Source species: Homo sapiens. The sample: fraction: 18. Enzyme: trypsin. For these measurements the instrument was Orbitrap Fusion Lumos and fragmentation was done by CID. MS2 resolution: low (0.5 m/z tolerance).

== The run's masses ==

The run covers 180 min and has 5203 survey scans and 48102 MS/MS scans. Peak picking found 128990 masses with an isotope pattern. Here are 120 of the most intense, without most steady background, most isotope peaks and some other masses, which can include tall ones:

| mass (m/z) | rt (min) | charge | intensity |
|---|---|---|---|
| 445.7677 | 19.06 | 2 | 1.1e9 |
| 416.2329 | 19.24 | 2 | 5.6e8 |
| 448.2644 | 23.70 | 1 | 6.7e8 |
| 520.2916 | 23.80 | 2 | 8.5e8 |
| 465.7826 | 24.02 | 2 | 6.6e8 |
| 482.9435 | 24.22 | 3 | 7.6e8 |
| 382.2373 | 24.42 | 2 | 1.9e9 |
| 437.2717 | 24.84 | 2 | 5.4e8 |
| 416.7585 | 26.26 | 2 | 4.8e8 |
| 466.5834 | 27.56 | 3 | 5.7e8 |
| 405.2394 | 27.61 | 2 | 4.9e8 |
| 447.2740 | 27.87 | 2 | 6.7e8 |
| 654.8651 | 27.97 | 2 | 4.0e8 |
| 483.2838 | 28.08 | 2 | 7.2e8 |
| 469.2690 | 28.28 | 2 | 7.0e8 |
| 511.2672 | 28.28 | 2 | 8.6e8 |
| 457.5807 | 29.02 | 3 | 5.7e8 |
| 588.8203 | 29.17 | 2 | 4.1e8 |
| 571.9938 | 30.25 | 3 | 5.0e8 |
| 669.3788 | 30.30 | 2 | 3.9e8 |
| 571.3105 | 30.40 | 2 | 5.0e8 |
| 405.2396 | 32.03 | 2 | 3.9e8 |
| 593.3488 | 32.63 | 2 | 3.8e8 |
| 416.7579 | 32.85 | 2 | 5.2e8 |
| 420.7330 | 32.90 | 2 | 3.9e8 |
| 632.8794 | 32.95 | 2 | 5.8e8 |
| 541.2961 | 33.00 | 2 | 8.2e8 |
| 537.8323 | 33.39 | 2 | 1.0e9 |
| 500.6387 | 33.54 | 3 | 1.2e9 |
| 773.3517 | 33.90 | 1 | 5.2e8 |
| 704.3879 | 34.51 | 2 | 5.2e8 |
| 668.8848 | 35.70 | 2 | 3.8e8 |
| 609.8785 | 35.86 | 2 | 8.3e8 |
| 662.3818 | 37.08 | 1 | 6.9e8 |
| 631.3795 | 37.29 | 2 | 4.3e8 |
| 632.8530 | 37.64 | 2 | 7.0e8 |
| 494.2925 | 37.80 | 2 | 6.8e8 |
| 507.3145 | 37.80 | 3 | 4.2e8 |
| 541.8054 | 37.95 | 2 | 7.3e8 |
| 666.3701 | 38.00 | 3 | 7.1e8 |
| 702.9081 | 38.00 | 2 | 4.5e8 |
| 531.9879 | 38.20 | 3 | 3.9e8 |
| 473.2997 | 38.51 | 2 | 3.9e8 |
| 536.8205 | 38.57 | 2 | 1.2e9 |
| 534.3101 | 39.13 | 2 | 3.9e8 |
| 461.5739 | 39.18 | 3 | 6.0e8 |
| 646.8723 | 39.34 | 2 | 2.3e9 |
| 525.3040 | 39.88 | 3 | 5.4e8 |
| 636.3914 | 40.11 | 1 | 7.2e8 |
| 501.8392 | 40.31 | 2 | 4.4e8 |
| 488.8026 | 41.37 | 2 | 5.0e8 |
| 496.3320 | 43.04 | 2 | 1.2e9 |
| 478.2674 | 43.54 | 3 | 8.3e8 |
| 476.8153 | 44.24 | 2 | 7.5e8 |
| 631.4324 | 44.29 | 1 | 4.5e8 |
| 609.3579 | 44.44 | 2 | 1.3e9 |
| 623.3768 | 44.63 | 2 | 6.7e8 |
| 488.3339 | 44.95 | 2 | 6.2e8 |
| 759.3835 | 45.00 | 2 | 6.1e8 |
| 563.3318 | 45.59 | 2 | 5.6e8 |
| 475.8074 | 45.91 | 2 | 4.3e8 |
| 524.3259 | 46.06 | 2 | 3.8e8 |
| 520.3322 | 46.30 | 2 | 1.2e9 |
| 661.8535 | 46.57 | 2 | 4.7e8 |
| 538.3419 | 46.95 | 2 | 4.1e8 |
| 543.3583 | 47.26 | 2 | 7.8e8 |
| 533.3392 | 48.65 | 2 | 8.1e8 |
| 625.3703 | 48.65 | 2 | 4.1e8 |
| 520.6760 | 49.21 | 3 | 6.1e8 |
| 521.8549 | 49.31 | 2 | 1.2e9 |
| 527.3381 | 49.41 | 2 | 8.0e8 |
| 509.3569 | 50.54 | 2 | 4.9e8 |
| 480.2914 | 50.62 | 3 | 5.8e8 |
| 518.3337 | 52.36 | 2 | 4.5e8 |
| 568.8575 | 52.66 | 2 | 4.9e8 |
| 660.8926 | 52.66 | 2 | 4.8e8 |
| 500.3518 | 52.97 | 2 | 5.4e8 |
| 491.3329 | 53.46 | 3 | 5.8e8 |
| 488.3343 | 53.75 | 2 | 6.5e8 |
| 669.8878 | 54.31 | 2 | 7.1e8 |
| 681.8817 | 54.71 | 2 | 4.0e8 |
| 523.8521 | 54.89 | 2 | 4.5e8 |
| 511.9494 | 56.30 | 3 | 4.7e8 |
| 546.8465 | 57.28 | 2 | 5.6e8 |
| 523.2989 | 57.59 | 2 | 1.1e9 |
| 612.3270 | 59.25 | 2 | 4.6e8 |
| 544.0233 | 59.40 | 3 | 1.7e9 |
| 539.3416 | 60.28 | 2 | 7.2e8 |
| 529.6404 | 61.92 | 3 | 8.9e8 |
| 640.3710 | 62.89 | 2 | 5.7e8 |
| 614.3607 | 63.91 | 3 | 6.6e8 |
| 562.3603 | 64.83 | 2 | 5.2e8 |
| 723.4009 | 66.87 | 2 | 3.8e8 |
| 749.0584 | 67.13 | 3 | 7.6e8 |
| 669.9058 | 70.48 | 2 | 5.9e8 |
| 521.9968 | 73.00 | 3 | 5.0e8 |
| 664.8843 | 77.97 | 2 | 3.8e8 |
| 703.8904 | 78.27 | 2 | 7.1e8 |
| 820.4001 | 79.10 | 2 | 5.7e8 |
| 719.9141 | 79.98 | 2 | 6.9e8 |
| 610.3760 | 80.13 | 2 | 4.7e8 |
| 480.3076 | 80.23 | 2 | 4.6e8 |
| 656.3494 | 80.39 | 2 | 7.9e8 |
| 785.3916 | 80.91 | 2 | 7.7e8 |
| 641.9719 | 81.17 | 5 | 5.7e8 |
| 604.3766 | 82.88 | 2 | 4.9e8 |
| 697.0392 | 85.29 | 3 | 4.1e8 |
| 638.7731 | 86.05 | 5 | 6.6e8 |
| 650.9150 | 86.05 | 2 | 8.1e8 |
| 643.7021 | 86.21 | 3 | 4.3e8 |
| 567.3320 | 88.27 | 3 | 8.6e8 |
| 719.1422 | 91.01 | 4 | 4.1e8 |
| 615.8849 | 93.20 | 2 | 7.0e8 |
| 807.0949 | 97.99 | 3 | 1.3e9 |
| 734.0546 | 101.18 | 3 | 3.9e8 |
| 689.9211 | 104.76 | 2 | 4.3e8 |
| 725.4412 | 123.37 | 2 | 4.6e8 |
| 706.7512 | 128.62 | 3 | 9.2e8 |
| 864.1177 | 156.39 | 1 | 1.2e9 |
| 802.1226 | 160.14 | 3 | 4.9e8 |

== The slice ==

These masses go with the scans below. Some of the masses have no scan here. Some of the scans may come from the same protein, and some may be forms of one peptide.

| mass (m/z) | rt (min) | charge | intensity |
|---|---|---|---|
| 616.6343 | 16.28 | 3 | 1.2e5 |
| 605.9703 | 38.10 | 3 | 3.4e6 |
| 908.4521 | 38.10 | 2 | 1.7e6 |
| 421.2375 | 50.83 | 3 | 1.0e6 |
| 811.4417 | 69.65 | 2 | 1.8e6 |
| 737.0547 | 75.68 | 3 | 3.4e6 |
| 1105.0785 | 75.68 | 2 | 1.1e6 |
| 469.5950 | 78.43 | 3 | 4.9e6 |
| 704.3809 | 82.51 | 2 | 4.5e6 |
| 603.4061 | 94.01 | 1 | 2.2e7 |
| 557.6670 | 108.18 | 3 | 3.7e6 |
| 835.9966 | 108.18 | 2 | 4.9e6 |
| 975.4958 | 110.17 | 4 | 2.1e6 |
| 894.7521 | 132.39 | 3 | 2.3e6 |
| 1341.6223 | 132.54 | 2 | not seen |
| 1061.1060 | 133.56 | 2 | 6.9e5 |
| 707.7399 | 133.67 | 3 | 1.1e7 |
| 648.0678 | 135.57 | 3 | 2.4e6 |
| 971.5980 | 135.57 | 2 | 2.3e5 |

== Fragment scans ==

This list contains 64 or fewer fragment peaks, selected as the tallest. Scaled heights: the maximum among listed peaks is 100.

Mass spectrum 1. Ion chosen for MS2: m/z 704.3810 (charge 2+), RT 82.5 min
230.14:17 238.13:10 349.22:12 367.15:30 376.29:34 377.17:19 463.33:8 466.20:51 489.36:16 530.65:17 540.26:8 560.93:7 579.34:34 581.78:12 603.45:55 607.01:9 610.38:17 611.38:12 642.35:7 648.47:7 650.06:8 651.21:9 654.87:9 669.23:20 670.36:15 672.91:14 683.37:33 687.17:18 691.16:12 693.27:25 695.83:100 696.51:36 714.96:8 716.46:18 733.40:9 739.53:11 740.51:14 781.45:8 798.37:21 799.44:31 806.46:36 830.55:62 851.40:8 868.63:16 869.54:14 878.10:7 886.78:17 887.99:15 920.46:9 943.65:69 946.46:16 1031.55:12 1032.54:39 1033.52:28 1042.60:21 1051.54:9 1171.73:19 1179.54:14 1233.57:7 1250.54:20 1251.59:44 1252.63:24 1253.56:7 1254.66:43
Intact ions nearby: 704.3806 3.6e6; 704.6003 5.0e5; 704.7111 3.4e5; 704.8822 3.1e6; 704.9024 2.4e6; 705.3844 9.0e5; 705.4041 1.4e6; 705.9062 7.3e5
Explained peaks: {"349.22": "a1", "376.29": "y1", "463.33": "y2", "540.26": "b2", "610.38": "y3", "651.21": "b3-H2O", "669.23": "b3", "695.83": "parent-H2O^2+", "739.53": "y4", "781.45": "b4-NH3", "798.37": "b4", "851.40": "y5-NH3", "868.63": "y5", "1031.55": "y6", "1032.54": "b6", "1033.52": "b6 iso1"}
ID: [TMT6plex]-FYEQ[Deamidated]FSK[TMT6plex]
Certainty: very strong, 99%
Also possible: none found

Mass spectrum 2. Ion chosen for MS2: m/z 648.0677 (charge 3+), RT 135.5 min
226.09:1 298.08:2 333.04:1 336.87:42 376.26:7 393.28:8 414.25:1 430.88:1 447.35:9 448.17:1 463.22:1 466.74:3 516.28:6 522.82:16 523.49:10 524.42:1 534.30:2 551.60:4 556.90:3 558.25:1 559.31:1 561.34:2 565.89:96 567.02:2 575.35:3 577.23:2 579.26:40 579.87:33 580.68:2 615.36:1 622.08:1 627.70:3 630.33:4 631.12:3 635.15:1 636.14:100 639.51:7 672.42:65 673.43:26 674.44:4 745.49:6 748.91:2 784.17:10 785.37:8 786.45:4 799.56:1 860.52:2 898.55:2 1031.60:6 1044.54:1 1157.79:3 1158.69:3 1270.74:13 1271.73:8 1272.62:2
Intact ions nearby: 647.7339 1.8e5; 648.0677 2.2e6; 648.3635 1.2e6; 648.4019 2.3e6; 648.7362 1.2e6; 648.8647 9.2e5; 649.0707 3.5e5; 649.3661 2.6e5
Explained peaks: {"336.87": "y4^2+", "376.26": "y1", "393.28": "y5^2+", "447.35": "y2", "448.17": "y2 iso1", "466.74": "b6^2+", "522.82": "b7^2+", "575.35": "y3", "579.26": "b8^2+", "636.14": "b9^2+", "672.42": "y4", "673.43": "y4 iso1", "784.17": "b12^2+", "898.55": "y6", "1157.79": "b8", "1270.74": "b9", "1271.73": "b9 iso1"}
ID: [TMT6plex]-AQFLQNLLLPQAK[TMT6plex]
Certainty: very strong, 99%
Also possible: none found

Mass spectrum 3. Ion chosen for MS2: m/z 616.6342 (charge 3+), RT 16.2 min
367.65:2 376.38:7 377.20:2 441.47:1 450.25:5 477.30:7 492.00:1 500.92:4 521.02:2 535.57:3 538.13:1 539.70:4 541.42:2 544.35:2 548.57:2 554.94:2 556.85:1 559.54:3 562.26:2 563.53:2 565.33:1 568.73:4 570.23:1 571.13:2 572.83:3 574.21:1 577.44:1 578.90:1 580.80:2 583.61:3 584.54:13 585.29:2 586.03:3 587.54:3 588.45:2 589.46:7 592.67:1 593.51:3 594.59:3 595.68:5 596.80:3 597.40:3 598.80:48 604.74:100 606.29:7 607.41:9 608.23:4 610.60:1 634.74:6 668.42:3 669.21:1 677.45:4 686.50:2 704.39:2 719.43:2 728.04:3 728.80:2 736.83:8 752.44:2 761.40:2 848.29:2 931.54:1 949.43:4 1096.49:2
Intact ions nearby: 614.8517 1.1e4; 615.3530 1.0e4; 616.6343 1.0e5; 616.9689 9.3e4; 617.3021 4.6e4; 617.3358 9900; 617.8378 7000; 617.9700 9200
Explained peaks: {"376.38": "y1", "377.20": "y1 iso1", "477.30": "y2", "500.92": "y6^2+", "544.35": "y7^2+", "572.83": "y8^2+", "607.41": "y9-H2O^2+", "704.39": "b5", "736.83": "b12^2+", "761.40": "b6", "949.43": "b8", "1096.49": "b9"}
ID: [TMT6plex]-SENGSGSTM[Oxidation]M[Oxidation]QTK[TMT6plex]
Certainty: very strong, 99%
Also possible: none found

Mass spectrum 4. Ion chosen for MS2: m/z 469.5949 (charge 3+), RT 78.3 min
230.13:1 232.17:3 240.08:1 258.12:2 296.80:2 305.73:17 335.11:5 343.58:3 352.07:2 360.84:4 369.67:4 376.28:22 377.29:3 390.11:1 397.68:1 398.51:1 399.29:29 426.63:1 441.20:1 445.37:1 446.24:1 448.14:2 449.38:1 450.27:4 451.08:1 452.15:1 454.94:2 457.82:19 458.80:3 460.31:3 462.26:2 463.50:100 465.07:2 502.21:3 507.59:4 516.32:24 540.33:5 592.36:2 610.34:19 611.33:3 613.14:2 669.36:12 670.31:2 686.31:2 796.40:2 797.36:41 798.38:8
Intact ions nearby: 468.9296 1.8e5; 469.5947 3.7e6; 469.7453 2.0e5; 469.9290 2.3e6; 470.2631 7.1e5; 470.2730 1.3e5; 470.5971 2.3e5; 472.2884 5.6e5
Compared with scan 1, this peptide measures about 0.98 Da lighter. The peaks in common include that scan's b2, b3, y1 and y3.
Explained peaks: {"232.17": "y2^2+", "305.73": "y3^2+", "360.84": "y4-H2O^2+", "369.67": "y4^2+", "376.28": "y1", "377.29": "b1", "399.29": "b4^2+", "540.33": "b2", "592.36": "y3-H2O", "610.34": "y3", "611.33": "y3 iso1", "669.36": "b3", "670.31": "b3 iso1", "797.36": "b4", "798.38": "b4 iso1"}
ID: [TMT6plex]-FYEQFSK[TMT6plex]
Certainty: very strong, 99%
Also possible: none found

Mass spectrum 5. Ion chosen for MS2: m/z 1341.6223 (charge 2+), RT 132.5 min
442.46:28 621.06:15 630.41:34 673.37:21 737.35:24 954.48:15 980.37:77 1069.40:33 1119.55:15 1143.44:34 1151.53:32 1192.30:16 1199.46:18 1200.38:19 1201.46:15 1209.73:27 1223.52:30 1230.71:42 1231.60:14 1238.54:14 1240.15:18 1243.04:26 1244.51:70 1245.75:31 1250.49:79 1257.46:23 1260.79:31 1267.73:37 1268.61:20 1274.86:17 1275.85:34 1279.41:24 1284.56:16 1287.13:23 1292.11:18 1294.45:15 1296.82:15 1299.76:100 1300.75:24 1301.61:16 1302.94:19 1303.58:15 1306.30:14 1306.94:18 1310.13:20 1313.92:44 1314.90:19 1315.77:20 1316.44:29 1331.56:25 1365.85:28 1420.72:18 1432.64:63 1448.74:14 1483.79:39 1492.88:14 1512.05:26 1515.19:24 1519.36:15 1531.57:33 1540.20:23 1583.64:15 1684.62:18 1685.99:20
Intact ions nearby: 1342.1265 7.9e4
Explained peaks: {"630.41": "b4", "737.35": "y6", "980.37": "y8", "1143.44": "y9", "1151.53": "b8", "1244.51": "y10", "1250.49": "b9", "1331.56": "y11", "1420.72": "b11-H2O", "1432.64": "y12", "1531.57": "y13"}
ID: [TMT6plex]-LVTSPC[Carbamidomethyl]C[Trioxidation]IVTSTYGWTANM[Oxidation]ER
Certainty: very weak, 35%
Also possible: none found

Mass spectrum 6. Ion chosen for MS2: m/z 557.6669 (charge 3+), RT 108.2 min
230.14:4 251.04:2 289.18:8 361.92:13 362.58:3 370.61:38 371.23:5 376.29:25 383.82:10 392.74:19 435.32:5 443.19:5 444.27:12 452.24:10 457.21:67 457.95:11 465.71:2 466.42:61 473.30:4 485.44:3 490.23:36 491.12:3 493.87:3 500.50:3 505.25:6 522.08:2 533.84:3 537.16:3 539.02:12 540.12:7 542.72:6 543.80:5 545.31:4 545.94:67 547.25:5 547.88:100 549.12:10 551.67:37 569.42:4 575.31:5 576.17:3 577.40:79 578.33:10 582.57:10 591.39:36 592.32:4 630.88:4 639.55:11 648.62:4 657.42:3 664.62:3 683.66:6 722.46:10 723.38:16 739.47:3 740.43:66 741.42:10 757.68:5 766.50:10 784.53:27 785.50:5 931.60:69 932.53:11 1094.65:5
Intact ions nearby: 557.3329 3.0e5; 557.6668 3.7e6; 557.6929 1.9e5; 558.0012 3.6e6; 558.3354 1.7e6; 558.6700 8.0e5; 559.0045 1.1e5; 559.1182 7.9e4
Explained peaks: {"289.18": "y3^2+", "376.29": "y1", "383.82": "b5-H2O^2+", "392.74": "b5^2+", "444.27": "y5^2+", "457.21": "b6-H2O^2+", "466.42": "b6^2+", "473.30": "y2-NH3", "490.23": "y2", "491.12": "y2 iso1", "539.02": "b7-H2O^2+", "547.88": "b7^2+", "569.42": "b3", "577.40": "y3", "578.33": "y3 iso1", "582.57": "b8-H2O^2+", "591.39": "b8^2+", "639.55": "b9-H2O^2+", "722.46": "y4-H2O", "723.38": "y4-NH3", "740.43": "y4", "741.42": "y4 iso1", "766.50": "b5-H2O", "784.53": "b5", "785.50": "b5 iso1", "931.60": "b6", "932.53": "b6 iso1", "1094.65": "b7"}
ID: [TMT6plex]-LIINTFYSNK[TMT6plex]
Certainty: very strong, 99%
Also possible: none found

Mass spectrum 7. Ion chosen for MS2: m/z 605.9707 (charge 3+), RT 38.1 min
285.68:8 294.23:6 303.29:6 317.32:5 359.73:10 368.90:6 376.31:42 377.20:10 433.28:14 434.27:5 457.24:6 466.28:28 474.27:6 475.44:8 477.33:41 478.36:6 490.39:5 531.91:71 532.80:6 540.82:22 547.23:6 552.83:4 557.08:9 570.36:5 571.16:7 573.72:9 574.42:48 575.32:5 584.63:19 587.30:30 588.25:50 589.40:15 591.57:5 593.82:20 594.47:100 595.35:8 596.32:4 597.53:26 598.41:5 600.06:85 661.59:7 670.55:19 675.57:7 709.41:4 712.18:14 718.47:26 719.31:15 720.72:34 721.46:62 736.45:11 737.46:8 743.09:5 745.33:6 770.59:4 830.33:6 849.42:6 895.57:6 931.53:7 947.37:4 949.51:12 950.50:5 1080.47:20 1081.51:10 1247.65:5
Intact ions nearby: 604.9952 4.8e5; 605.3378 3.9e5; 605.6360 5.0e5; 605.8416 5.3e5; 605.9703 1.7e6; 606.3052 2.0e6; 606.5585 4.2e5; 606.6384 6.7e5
Compared with scan 3, this peptide measures about 31.99 Da lighter. Recurring here: scan 3's b8, y1 and y2. Shifted by that mass, divided by the ion's charge: scan 3's b12^2+ to 720.72, y8^2+ to 557.08.
Explained peaks: {"303.29": "y3^2+", "317.32": "b1", "368.90": "y4^2+", "376.31": "y1", "377.20": "y1 iso1", "466.28": "b8-H2O^2+", "475.44": "b8^2+", "477.33": "y2", "478.36": "y2 iso1", "531.91": "b9-H2O^2+", "540.82": "b9^2+", "557.08": "y8^2+", "597.53": "b10-H2O^2+", "600.06": "parent-H2O^3+", "670.55": "b11^2+", "718.47": "y4-H2O", "719.31": "y4-H2O iso1", "720.72": "b12^2+", "736.45": "y4", "849.42": "y5-H2O", "931.53": "b8-H2O", "949.51": "b8", "1080.47": "b9", "1081.51": "b9 iso1"}
ID: [TMT6plex]-SENGSGSTMMQTK[TMT6plex]
Certainty: very strong, 99%
Also possible: none found

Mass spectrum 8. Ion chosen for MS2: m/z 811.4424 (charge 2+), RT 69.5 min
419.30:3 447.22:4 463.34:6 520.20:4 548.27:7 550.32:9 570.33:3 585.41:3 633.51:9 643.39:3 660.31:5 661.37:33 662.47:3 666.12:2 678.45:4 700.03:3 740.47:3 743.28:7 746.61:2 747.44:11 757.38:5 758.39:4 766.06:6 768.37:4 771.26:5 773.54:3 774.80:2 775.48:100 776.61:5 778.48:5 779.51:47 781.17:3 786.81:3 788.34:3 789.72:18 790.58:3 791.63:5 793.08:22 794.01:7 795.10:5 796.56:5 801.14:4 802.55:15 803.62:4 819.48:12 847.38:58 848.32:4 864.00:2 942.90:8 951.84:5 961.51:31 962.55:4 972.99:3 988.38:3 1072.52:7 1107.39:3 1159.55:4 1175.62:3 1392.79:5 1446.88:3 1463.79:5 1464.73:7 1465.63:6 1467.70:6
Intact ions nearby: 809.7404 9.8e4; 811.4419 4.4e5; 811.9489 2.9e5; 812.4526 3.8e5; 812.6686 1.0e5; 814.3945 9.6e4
Explained peaks: {"419.30": "a2", "447.22": "b2", "463.34": "y2", "520.20": "a3", "548.27": "b3", "550.32": "y3", "643.39": "b4-H2O", "661.37": "b4", "662.47": "b4 iso1", "678.45": "y4", "757.38": "y5-H2O", "775.48": "y5", "776.61": "y5 iso1", "802.55": "parent-H2O^2+", "819.48": "a5", "847.38": "b5", "848.32": "b5 iso1", "961.51": "y6", "962.55": "y6 iso1", "1072.52": "b7", "1159.55": "b8", "1175.62": "y8"}
ID: [TMT6plex]-GC[Carbamidomethyl]TLWPQSSK[TMT6plex]
Certainty: very strong, 99%
Also possible: none found

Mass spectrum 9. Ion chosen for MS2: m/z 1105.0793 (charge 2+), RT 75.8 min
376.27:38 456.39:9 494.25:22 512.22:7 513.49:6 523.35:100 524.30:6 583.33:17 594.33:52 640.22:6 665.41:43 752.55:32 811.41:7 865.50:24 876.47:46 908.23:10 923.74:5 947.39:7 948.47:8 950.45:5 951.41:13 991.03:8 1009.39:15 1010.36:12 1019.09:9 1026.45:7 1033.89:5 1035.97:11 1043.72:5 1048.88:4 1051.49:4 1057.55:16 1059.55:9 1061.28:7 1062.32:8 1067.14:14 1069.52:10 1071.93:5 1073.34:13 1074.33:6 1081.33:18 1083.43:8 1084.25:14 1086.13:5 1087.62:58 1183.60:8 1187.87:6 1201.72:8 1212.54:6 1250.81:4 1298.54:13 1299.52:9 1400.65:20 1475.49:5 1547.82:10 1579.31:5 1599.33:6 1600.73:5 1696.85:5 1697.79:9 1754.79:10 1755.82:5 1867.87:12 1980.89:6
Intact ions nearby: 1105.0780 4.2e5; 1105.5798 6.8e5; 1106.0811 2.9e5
Explained peaks: {"456.39": "b2", "513.49": "b3", "1009.39": "y11", "1010.36": "y11 iso1", "1298.54": "y14", "1299.52": "y14 iso1", "1696.85": "y18"}
ID: [TMT6plex]-LLGPSLTSTTPASSSSGSSSR
Certainty: strong, 90%
Also possible: none found

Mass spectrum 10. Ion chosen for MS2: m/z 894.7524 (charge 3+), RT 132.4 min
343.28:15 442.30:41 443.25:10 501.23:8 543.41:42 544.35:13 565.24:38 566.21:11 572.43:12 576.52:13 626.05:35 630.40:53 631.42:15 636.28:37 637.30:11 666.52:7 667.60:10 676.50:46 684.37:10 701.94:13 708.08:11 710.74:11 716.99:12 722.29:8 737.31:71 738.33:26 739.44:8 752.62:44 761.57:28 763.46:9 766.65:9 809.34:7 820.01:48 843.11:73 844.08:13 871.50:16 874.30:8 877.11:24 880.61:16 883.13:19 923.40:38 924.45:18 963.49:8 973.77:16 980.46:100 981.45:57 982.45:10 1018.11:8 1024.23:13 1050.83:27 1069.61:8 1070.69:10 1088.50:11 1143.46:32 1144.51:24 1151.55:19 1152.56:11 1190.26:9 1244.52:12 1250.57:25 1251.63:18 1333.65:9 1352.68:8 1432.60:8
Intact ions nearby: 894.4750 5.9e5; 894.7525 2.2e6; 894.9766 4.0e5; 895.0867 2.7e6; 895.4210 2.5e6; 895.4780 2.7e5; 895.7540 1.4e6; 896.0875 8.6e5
Explained peaks: {"343.28": "b1", "442.30": "b2", "443.25": "b2 iso1", "543.41": "b3", "544.35": "b3 iso1", "565.24": "y4", "566.21": "y4 iso1", "572.43": "y9^2+", "626.05": "b9^2+", "630.40": "b4", "631.42": "b4 iso1", "636.28": "y5", "637.30": "y5 iso1", "666.52": "y11^2+", "676.50": "b10^2+", "716.99": "y12^2+", "737.31": "y6", "738.33": "y6 iso1", "761.57": "b12-H2O^2+", "766.65": "y13^2+", "843.11": "b13-H2O^2+", "871.50": "b14-H2O^2+", "880.61": "b14^2+", "923.40": "y7", "924.45": "y7 iso1", "963.49": "y8-NH3", "973.77": "b15^2+", "980.46": "y8", "981.45": "y8 iso1", "1018.11": "y17-H2O^2+", "1024.23": "b16^2+", "1070.69": "y18^2+", "1143.46": "y9", "1144.51": "y9 iso1", "1151.55": "b8", "1152.56": "b8 iso1", "1190.26": "b19^2+", "1244.52": "y10", "1250.57": "b9", "1251.63": "b9 iso1", "1333.65": "b10-H2O", "1432.60": "y12"}
ID: [TMT6plex]-LVTSPC[Trioxidation]C[Carbamidomethyl]IVTSTYGWTANM[Oxidation]ER
Certainty: strong, 85%
Also possible: none found

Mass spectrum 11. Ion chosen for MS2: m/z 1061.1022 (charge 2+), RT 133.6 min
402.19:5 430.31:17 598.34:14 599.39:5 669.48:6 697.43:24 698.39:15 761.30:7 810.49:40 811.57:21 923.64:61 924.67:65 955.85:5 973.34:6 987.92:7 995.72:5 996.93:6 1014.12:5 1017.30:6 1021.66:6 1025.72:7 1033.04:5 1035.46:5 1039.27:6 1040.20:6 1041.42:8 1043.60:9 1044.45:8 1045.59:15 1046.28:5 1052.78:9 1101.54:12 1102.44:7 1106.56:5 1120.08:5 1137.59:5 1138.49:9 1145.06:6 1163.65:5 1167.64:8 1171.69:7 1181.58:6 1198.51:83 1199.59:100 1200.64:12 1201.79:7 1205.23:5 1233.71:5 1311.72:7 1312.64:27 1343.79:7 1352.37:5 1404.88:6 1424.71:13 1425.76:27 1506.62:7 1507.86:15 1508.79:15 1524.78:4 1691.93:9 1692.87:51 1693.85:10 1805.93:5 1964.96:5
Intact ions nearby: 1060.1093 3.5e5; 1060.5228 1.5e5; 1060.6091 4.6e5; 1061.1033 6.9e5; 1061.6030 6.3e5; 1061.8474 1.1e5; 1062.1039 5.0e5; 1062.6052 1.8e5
Explained peaks: {"402.19": "y3", "430.31": "b2", "598.34": "b4", "599.39": "b4 iso1", "669.48": "a5", "697.43": "b5", "761.30": "y6", "810.49": "b6", "811.57": "b6 iso1", "923.64": "b7", "1044.45": "y9", "1101.54": "y10", "1102.44": "y10 iso1", "1181.58": "y11-NH3", "1198.51": "y11", "1311.72": "y12", "1343.79": "b12-NH3", "1424.71": "y13", "1691.93": "y16"}
ID: [TMT6plex]-SLPAVLLPGGPEVMELNR
Certainty: very strong, 99%
Also possible: none found

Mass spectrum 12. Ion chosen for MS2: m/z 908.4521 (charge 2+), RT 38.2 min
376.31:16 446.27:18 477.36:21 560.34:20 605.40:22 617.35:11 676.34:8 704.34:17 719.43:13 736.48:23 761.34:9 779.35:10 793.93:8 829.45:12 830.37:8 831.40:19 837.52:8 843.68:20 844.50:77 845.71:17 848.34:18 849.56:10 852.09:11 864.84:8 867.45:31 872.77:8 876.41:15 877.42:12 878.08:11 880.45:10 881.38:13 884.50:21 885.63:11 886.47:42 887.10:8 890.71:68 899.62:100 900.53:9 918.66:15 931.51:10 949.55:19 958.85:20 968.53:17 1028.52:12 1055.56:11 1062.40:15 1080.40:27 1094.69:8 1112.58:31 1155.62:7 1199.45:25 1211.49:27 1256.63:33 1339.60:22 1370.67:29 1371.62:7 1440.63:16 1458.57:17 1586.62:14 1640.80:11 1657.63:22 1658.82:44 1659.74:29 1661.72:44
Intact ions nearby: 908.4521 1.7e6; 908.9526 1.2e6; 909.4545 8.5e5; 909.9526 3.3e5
The same neutral mass as scan 7, in a different charge state and at about the same time. Recurring here: scan 7's b8, b9, y1, y2 and y4.
Explained peaks: {"376.31": "y1", "446.27": "b2", "477.36": "y2", "560.34": "b3", "605.40": "y3", "617.35": "b4", "676.34": "a5", "704.34": "b5", "719.43": "y4-NH3", "736.48": "y4", "761.34": "b6", "831.40": "b7-NH3", "848.34": "b7", "867.45": "y5", "899.62": "parent-H2O^2+", "931.51": "b8-H2O", "949.55": "b8", "968.53": "y6", "1055.56": "y7", "1062.40": "b9-H2O", "1080.40": "b9", "1094.69": "y8-H2O", "1112.58": "y8", "1211.49": "b10", "1256.63": "y10", "1339.60": "b11", "1370.67": "y11", "1371.62": "y11 iso1", "1440.63": "b12"}
ID: [TMT6plex]-SENGSGSTMMQTK[TMT6plex]
Certainty: very strong, 99%
Also possible: none found

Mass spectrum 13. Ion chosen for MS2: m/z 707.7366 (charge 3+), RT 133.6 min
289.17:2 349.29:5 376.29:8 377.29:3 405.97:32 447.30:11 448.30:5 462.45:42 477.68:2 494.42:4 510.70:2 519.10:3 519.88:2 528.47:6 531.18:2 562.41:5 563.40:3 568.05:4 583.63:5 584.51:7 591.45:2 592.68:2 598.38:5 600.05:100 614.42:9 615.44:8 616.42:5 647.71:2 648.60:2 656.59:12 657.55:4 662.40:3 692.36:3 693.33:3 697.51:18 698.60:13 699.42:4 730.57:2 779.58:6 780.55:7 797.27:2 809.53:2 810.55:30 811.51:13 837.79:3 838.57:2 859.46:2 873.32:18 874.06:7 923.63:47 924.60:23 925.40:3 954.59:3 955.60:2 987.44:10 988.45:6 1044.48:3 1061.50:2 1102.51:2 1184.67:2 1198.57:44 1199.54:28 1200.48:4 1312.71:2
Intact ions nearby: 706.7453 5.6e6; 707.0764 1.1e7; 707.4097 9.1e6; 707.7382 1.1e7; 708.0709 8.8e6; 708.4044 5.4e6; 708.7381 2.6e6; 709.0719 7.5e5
Same neutral mass as scan 11, at another charge and at about the same time. Shared peaks include that scan's b4, b5, b6, b7, y9 and y11.
Explained peaks: {"405.97": "b6^2+", "462.45": "b7^2+", "494.42": "y8^2+", "568.05": "b10^2+", "598.38": "b4", "600.05": "y11^2+", "656.59": "y12^2+", "662.40": "y5", "697.51": "b5", "730.57": "b13^2+", "810.55": "b6", "811.51": "b6 iso1", "923.63": "b7", "924.60": "b7 iso1", "987.44": "y8", "988.45": "y8 iso1", "1044.48": "y9", "1198.57": "y11", "1199.54": "y11 iso1"}
ID: [TMT6plex]-SLPAVLLPGGPEVMELNR
Certainty: very strong, 99%
Also possible: none found

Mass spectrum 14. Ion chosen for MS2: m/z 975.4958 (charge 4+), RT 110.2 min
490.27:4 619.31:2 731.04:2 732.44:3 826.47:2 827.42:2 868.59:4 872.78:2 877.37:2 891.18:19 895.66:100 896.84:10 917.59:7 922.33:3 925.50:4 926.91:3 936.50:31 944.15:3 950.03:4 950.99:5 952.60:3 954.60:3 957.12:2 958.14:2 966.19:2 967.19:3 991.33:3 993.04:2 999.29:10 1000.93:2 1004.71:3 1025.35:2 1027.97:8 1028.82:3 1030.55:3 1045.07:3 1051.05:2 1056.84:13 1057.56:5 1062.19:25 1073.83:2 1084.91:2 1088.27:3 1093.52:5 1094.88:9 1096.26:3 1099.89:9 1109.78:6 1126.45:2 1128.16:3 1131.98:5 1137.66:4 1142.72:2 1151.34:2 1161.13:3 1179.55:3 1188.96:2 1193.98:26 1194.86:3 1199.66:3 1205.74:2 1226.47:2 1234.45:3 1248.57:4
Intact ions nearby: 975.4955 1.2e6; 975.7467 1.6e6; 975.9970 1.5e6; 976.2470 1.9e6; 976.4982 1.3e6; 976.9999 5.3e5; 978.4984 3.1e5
Explained peaks: -
ID: none found

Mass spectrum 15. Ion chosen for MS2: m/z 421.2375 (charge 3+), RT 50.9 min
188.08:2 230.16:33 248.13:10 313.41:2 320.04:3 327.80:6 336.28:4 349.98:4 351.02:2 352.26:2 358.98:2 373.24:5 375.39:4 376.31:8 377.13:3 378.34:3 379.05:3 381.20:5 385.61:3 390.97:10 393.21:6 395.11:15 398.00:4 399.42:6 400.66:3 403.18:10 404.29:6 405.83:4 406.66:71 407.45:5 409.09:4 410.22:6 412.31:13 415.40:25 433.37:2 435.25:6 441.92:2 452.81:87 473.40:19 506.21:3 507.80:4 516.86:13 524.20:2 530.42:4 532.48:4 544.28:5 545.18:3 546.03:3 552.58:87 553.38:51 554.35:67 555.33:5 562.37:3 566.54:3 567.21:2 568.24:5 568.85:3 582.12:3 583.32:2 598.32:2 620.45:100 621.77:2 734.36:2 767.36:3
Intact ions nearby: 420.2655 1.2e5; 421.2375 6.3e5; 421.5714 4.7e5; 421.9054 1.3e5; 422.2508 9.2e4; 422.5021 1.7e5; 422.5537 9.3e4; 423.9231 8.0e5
Explained peaks: {"376.31": "y1", "395.11": "b5^2+ or y5^2+", "415.40": "parent-H2O^3+", "452.81": "y6^2+", "473.40": "y2 or b2", "544.28": "b3"}
ID: [TMT6plex]-QDANMPK[TMT6plex]
Certainty: moderate, 75%
Also possible: none found

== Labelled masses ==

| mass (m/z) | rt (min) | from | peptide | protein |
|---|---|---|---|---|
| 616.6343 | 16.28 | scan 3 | [TMT6plex]-SENGSGSTM[Oxidation]M[Oxidation]QTK[TMT6plex] | SMTN |
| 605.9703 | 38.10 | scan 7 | [TMT6plex]-SENGSGSTMMQTK[TMT6plex] | SMTN |
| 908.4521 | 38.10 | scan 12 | [TMT6plex]-SENGSGSTMMQTK[TMT6plex] | SMTN |
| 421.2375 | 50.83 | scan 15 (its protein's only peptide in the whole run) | [TMT6plex]-QDANMPK[TMT6plex] (uncertain) | CKAP2, if the peptide is right (rests on one peptide) |
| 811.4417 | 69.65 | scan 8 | [TMT6plex]-GC[Carbamidomethyl]TLWPQSSK[TMT6plex] | ARHGEF28 |
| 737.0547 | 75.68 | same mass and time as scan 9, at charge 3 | [TMT6plex]-LLGPSLTSTTPASSSSGSSSR | SMTN |
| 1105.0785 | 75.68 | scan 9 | [TMT6plex]-LLGPSLTSTTPASSSSGSSSR | SMTN |
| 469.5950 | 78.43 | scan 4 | [TMT6plex]-FYEQFSK[TMT6plex] | HSP90AA1 |
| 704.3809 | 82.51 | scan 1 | [TMT6plex]-FYEQ[Deamidated]FSK[TMT6plex] | HSP90AA1 |
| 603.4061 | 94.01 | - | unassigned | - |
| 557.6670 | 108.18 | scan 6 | [TMT6plex]-LIINTFYSNK[TMT6plex] | HSP90AA1 (or a close relative) |
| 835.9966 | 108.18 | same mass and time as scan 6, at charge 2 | [TMT6plex]-LIINTFYSNK[TMT6plex] | HSP90AA1 (or a close relative) |
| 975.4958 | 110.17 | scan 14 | unassigned | - |
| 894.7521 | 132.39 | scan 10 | [TMT6plex]-LVTSPC[Trioxidation]C[Carbamidomethyl]IVTSTYGWTANM[Oxidation]ER | HSP90AA1 |
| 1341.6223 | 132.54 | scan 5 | [TMT6plex]-LVTSPC[Carbamidomethyl]C[Trioxidation]IVTSTYGWTANM[Oxidation]ER (only a guess) | HSP90AA1, if the peptide is right |
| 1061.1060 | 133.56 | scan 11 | [TMT6plex]-SLPAVLLPGGPEVMELNR | ARHGEF28 |
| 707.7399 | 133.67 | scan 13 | [TMT6plex]-SLPAVLLPGGPEVMELNR | ARHGEF28 |
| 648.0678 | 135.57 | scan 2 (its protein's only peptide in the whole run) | [TMT6plex]-AQFLQNLLLPQAK[TMT6plex] | HAUS5 (rests on one peptide) |
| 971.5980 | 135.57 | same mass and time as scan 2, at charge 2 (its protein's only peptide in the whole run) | [TMT6plex]-AQFLQNLLLPQAK[TMT6plex] | HAUS5 (rests on one peptide) |

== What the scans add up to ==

- Scans 1, 4, 6 and 10: 3 peptides of Heat shock protein HSP 90-alpha (HSP90AA1, P07900). These scans cover residues 32-41, 437-443 and 592-612 of its 732 residues. 1 of the peptides could also come from a close relative. Scan 5 may belong here too.
- Scans 3, 7, 9 and 12: 2 peptides of Smoothelin (SMTN, P53814). These scans cover residues 364-384 and 695-707 of its 917 residues.
- Scans 8, 11 and 13: 2 peptides of Rho guanine nucleotide exchange factor 28 (ARHGEF28, Q8N1W1). These scans cover residues 406-415 and 1538-1555 of its 1705 residues.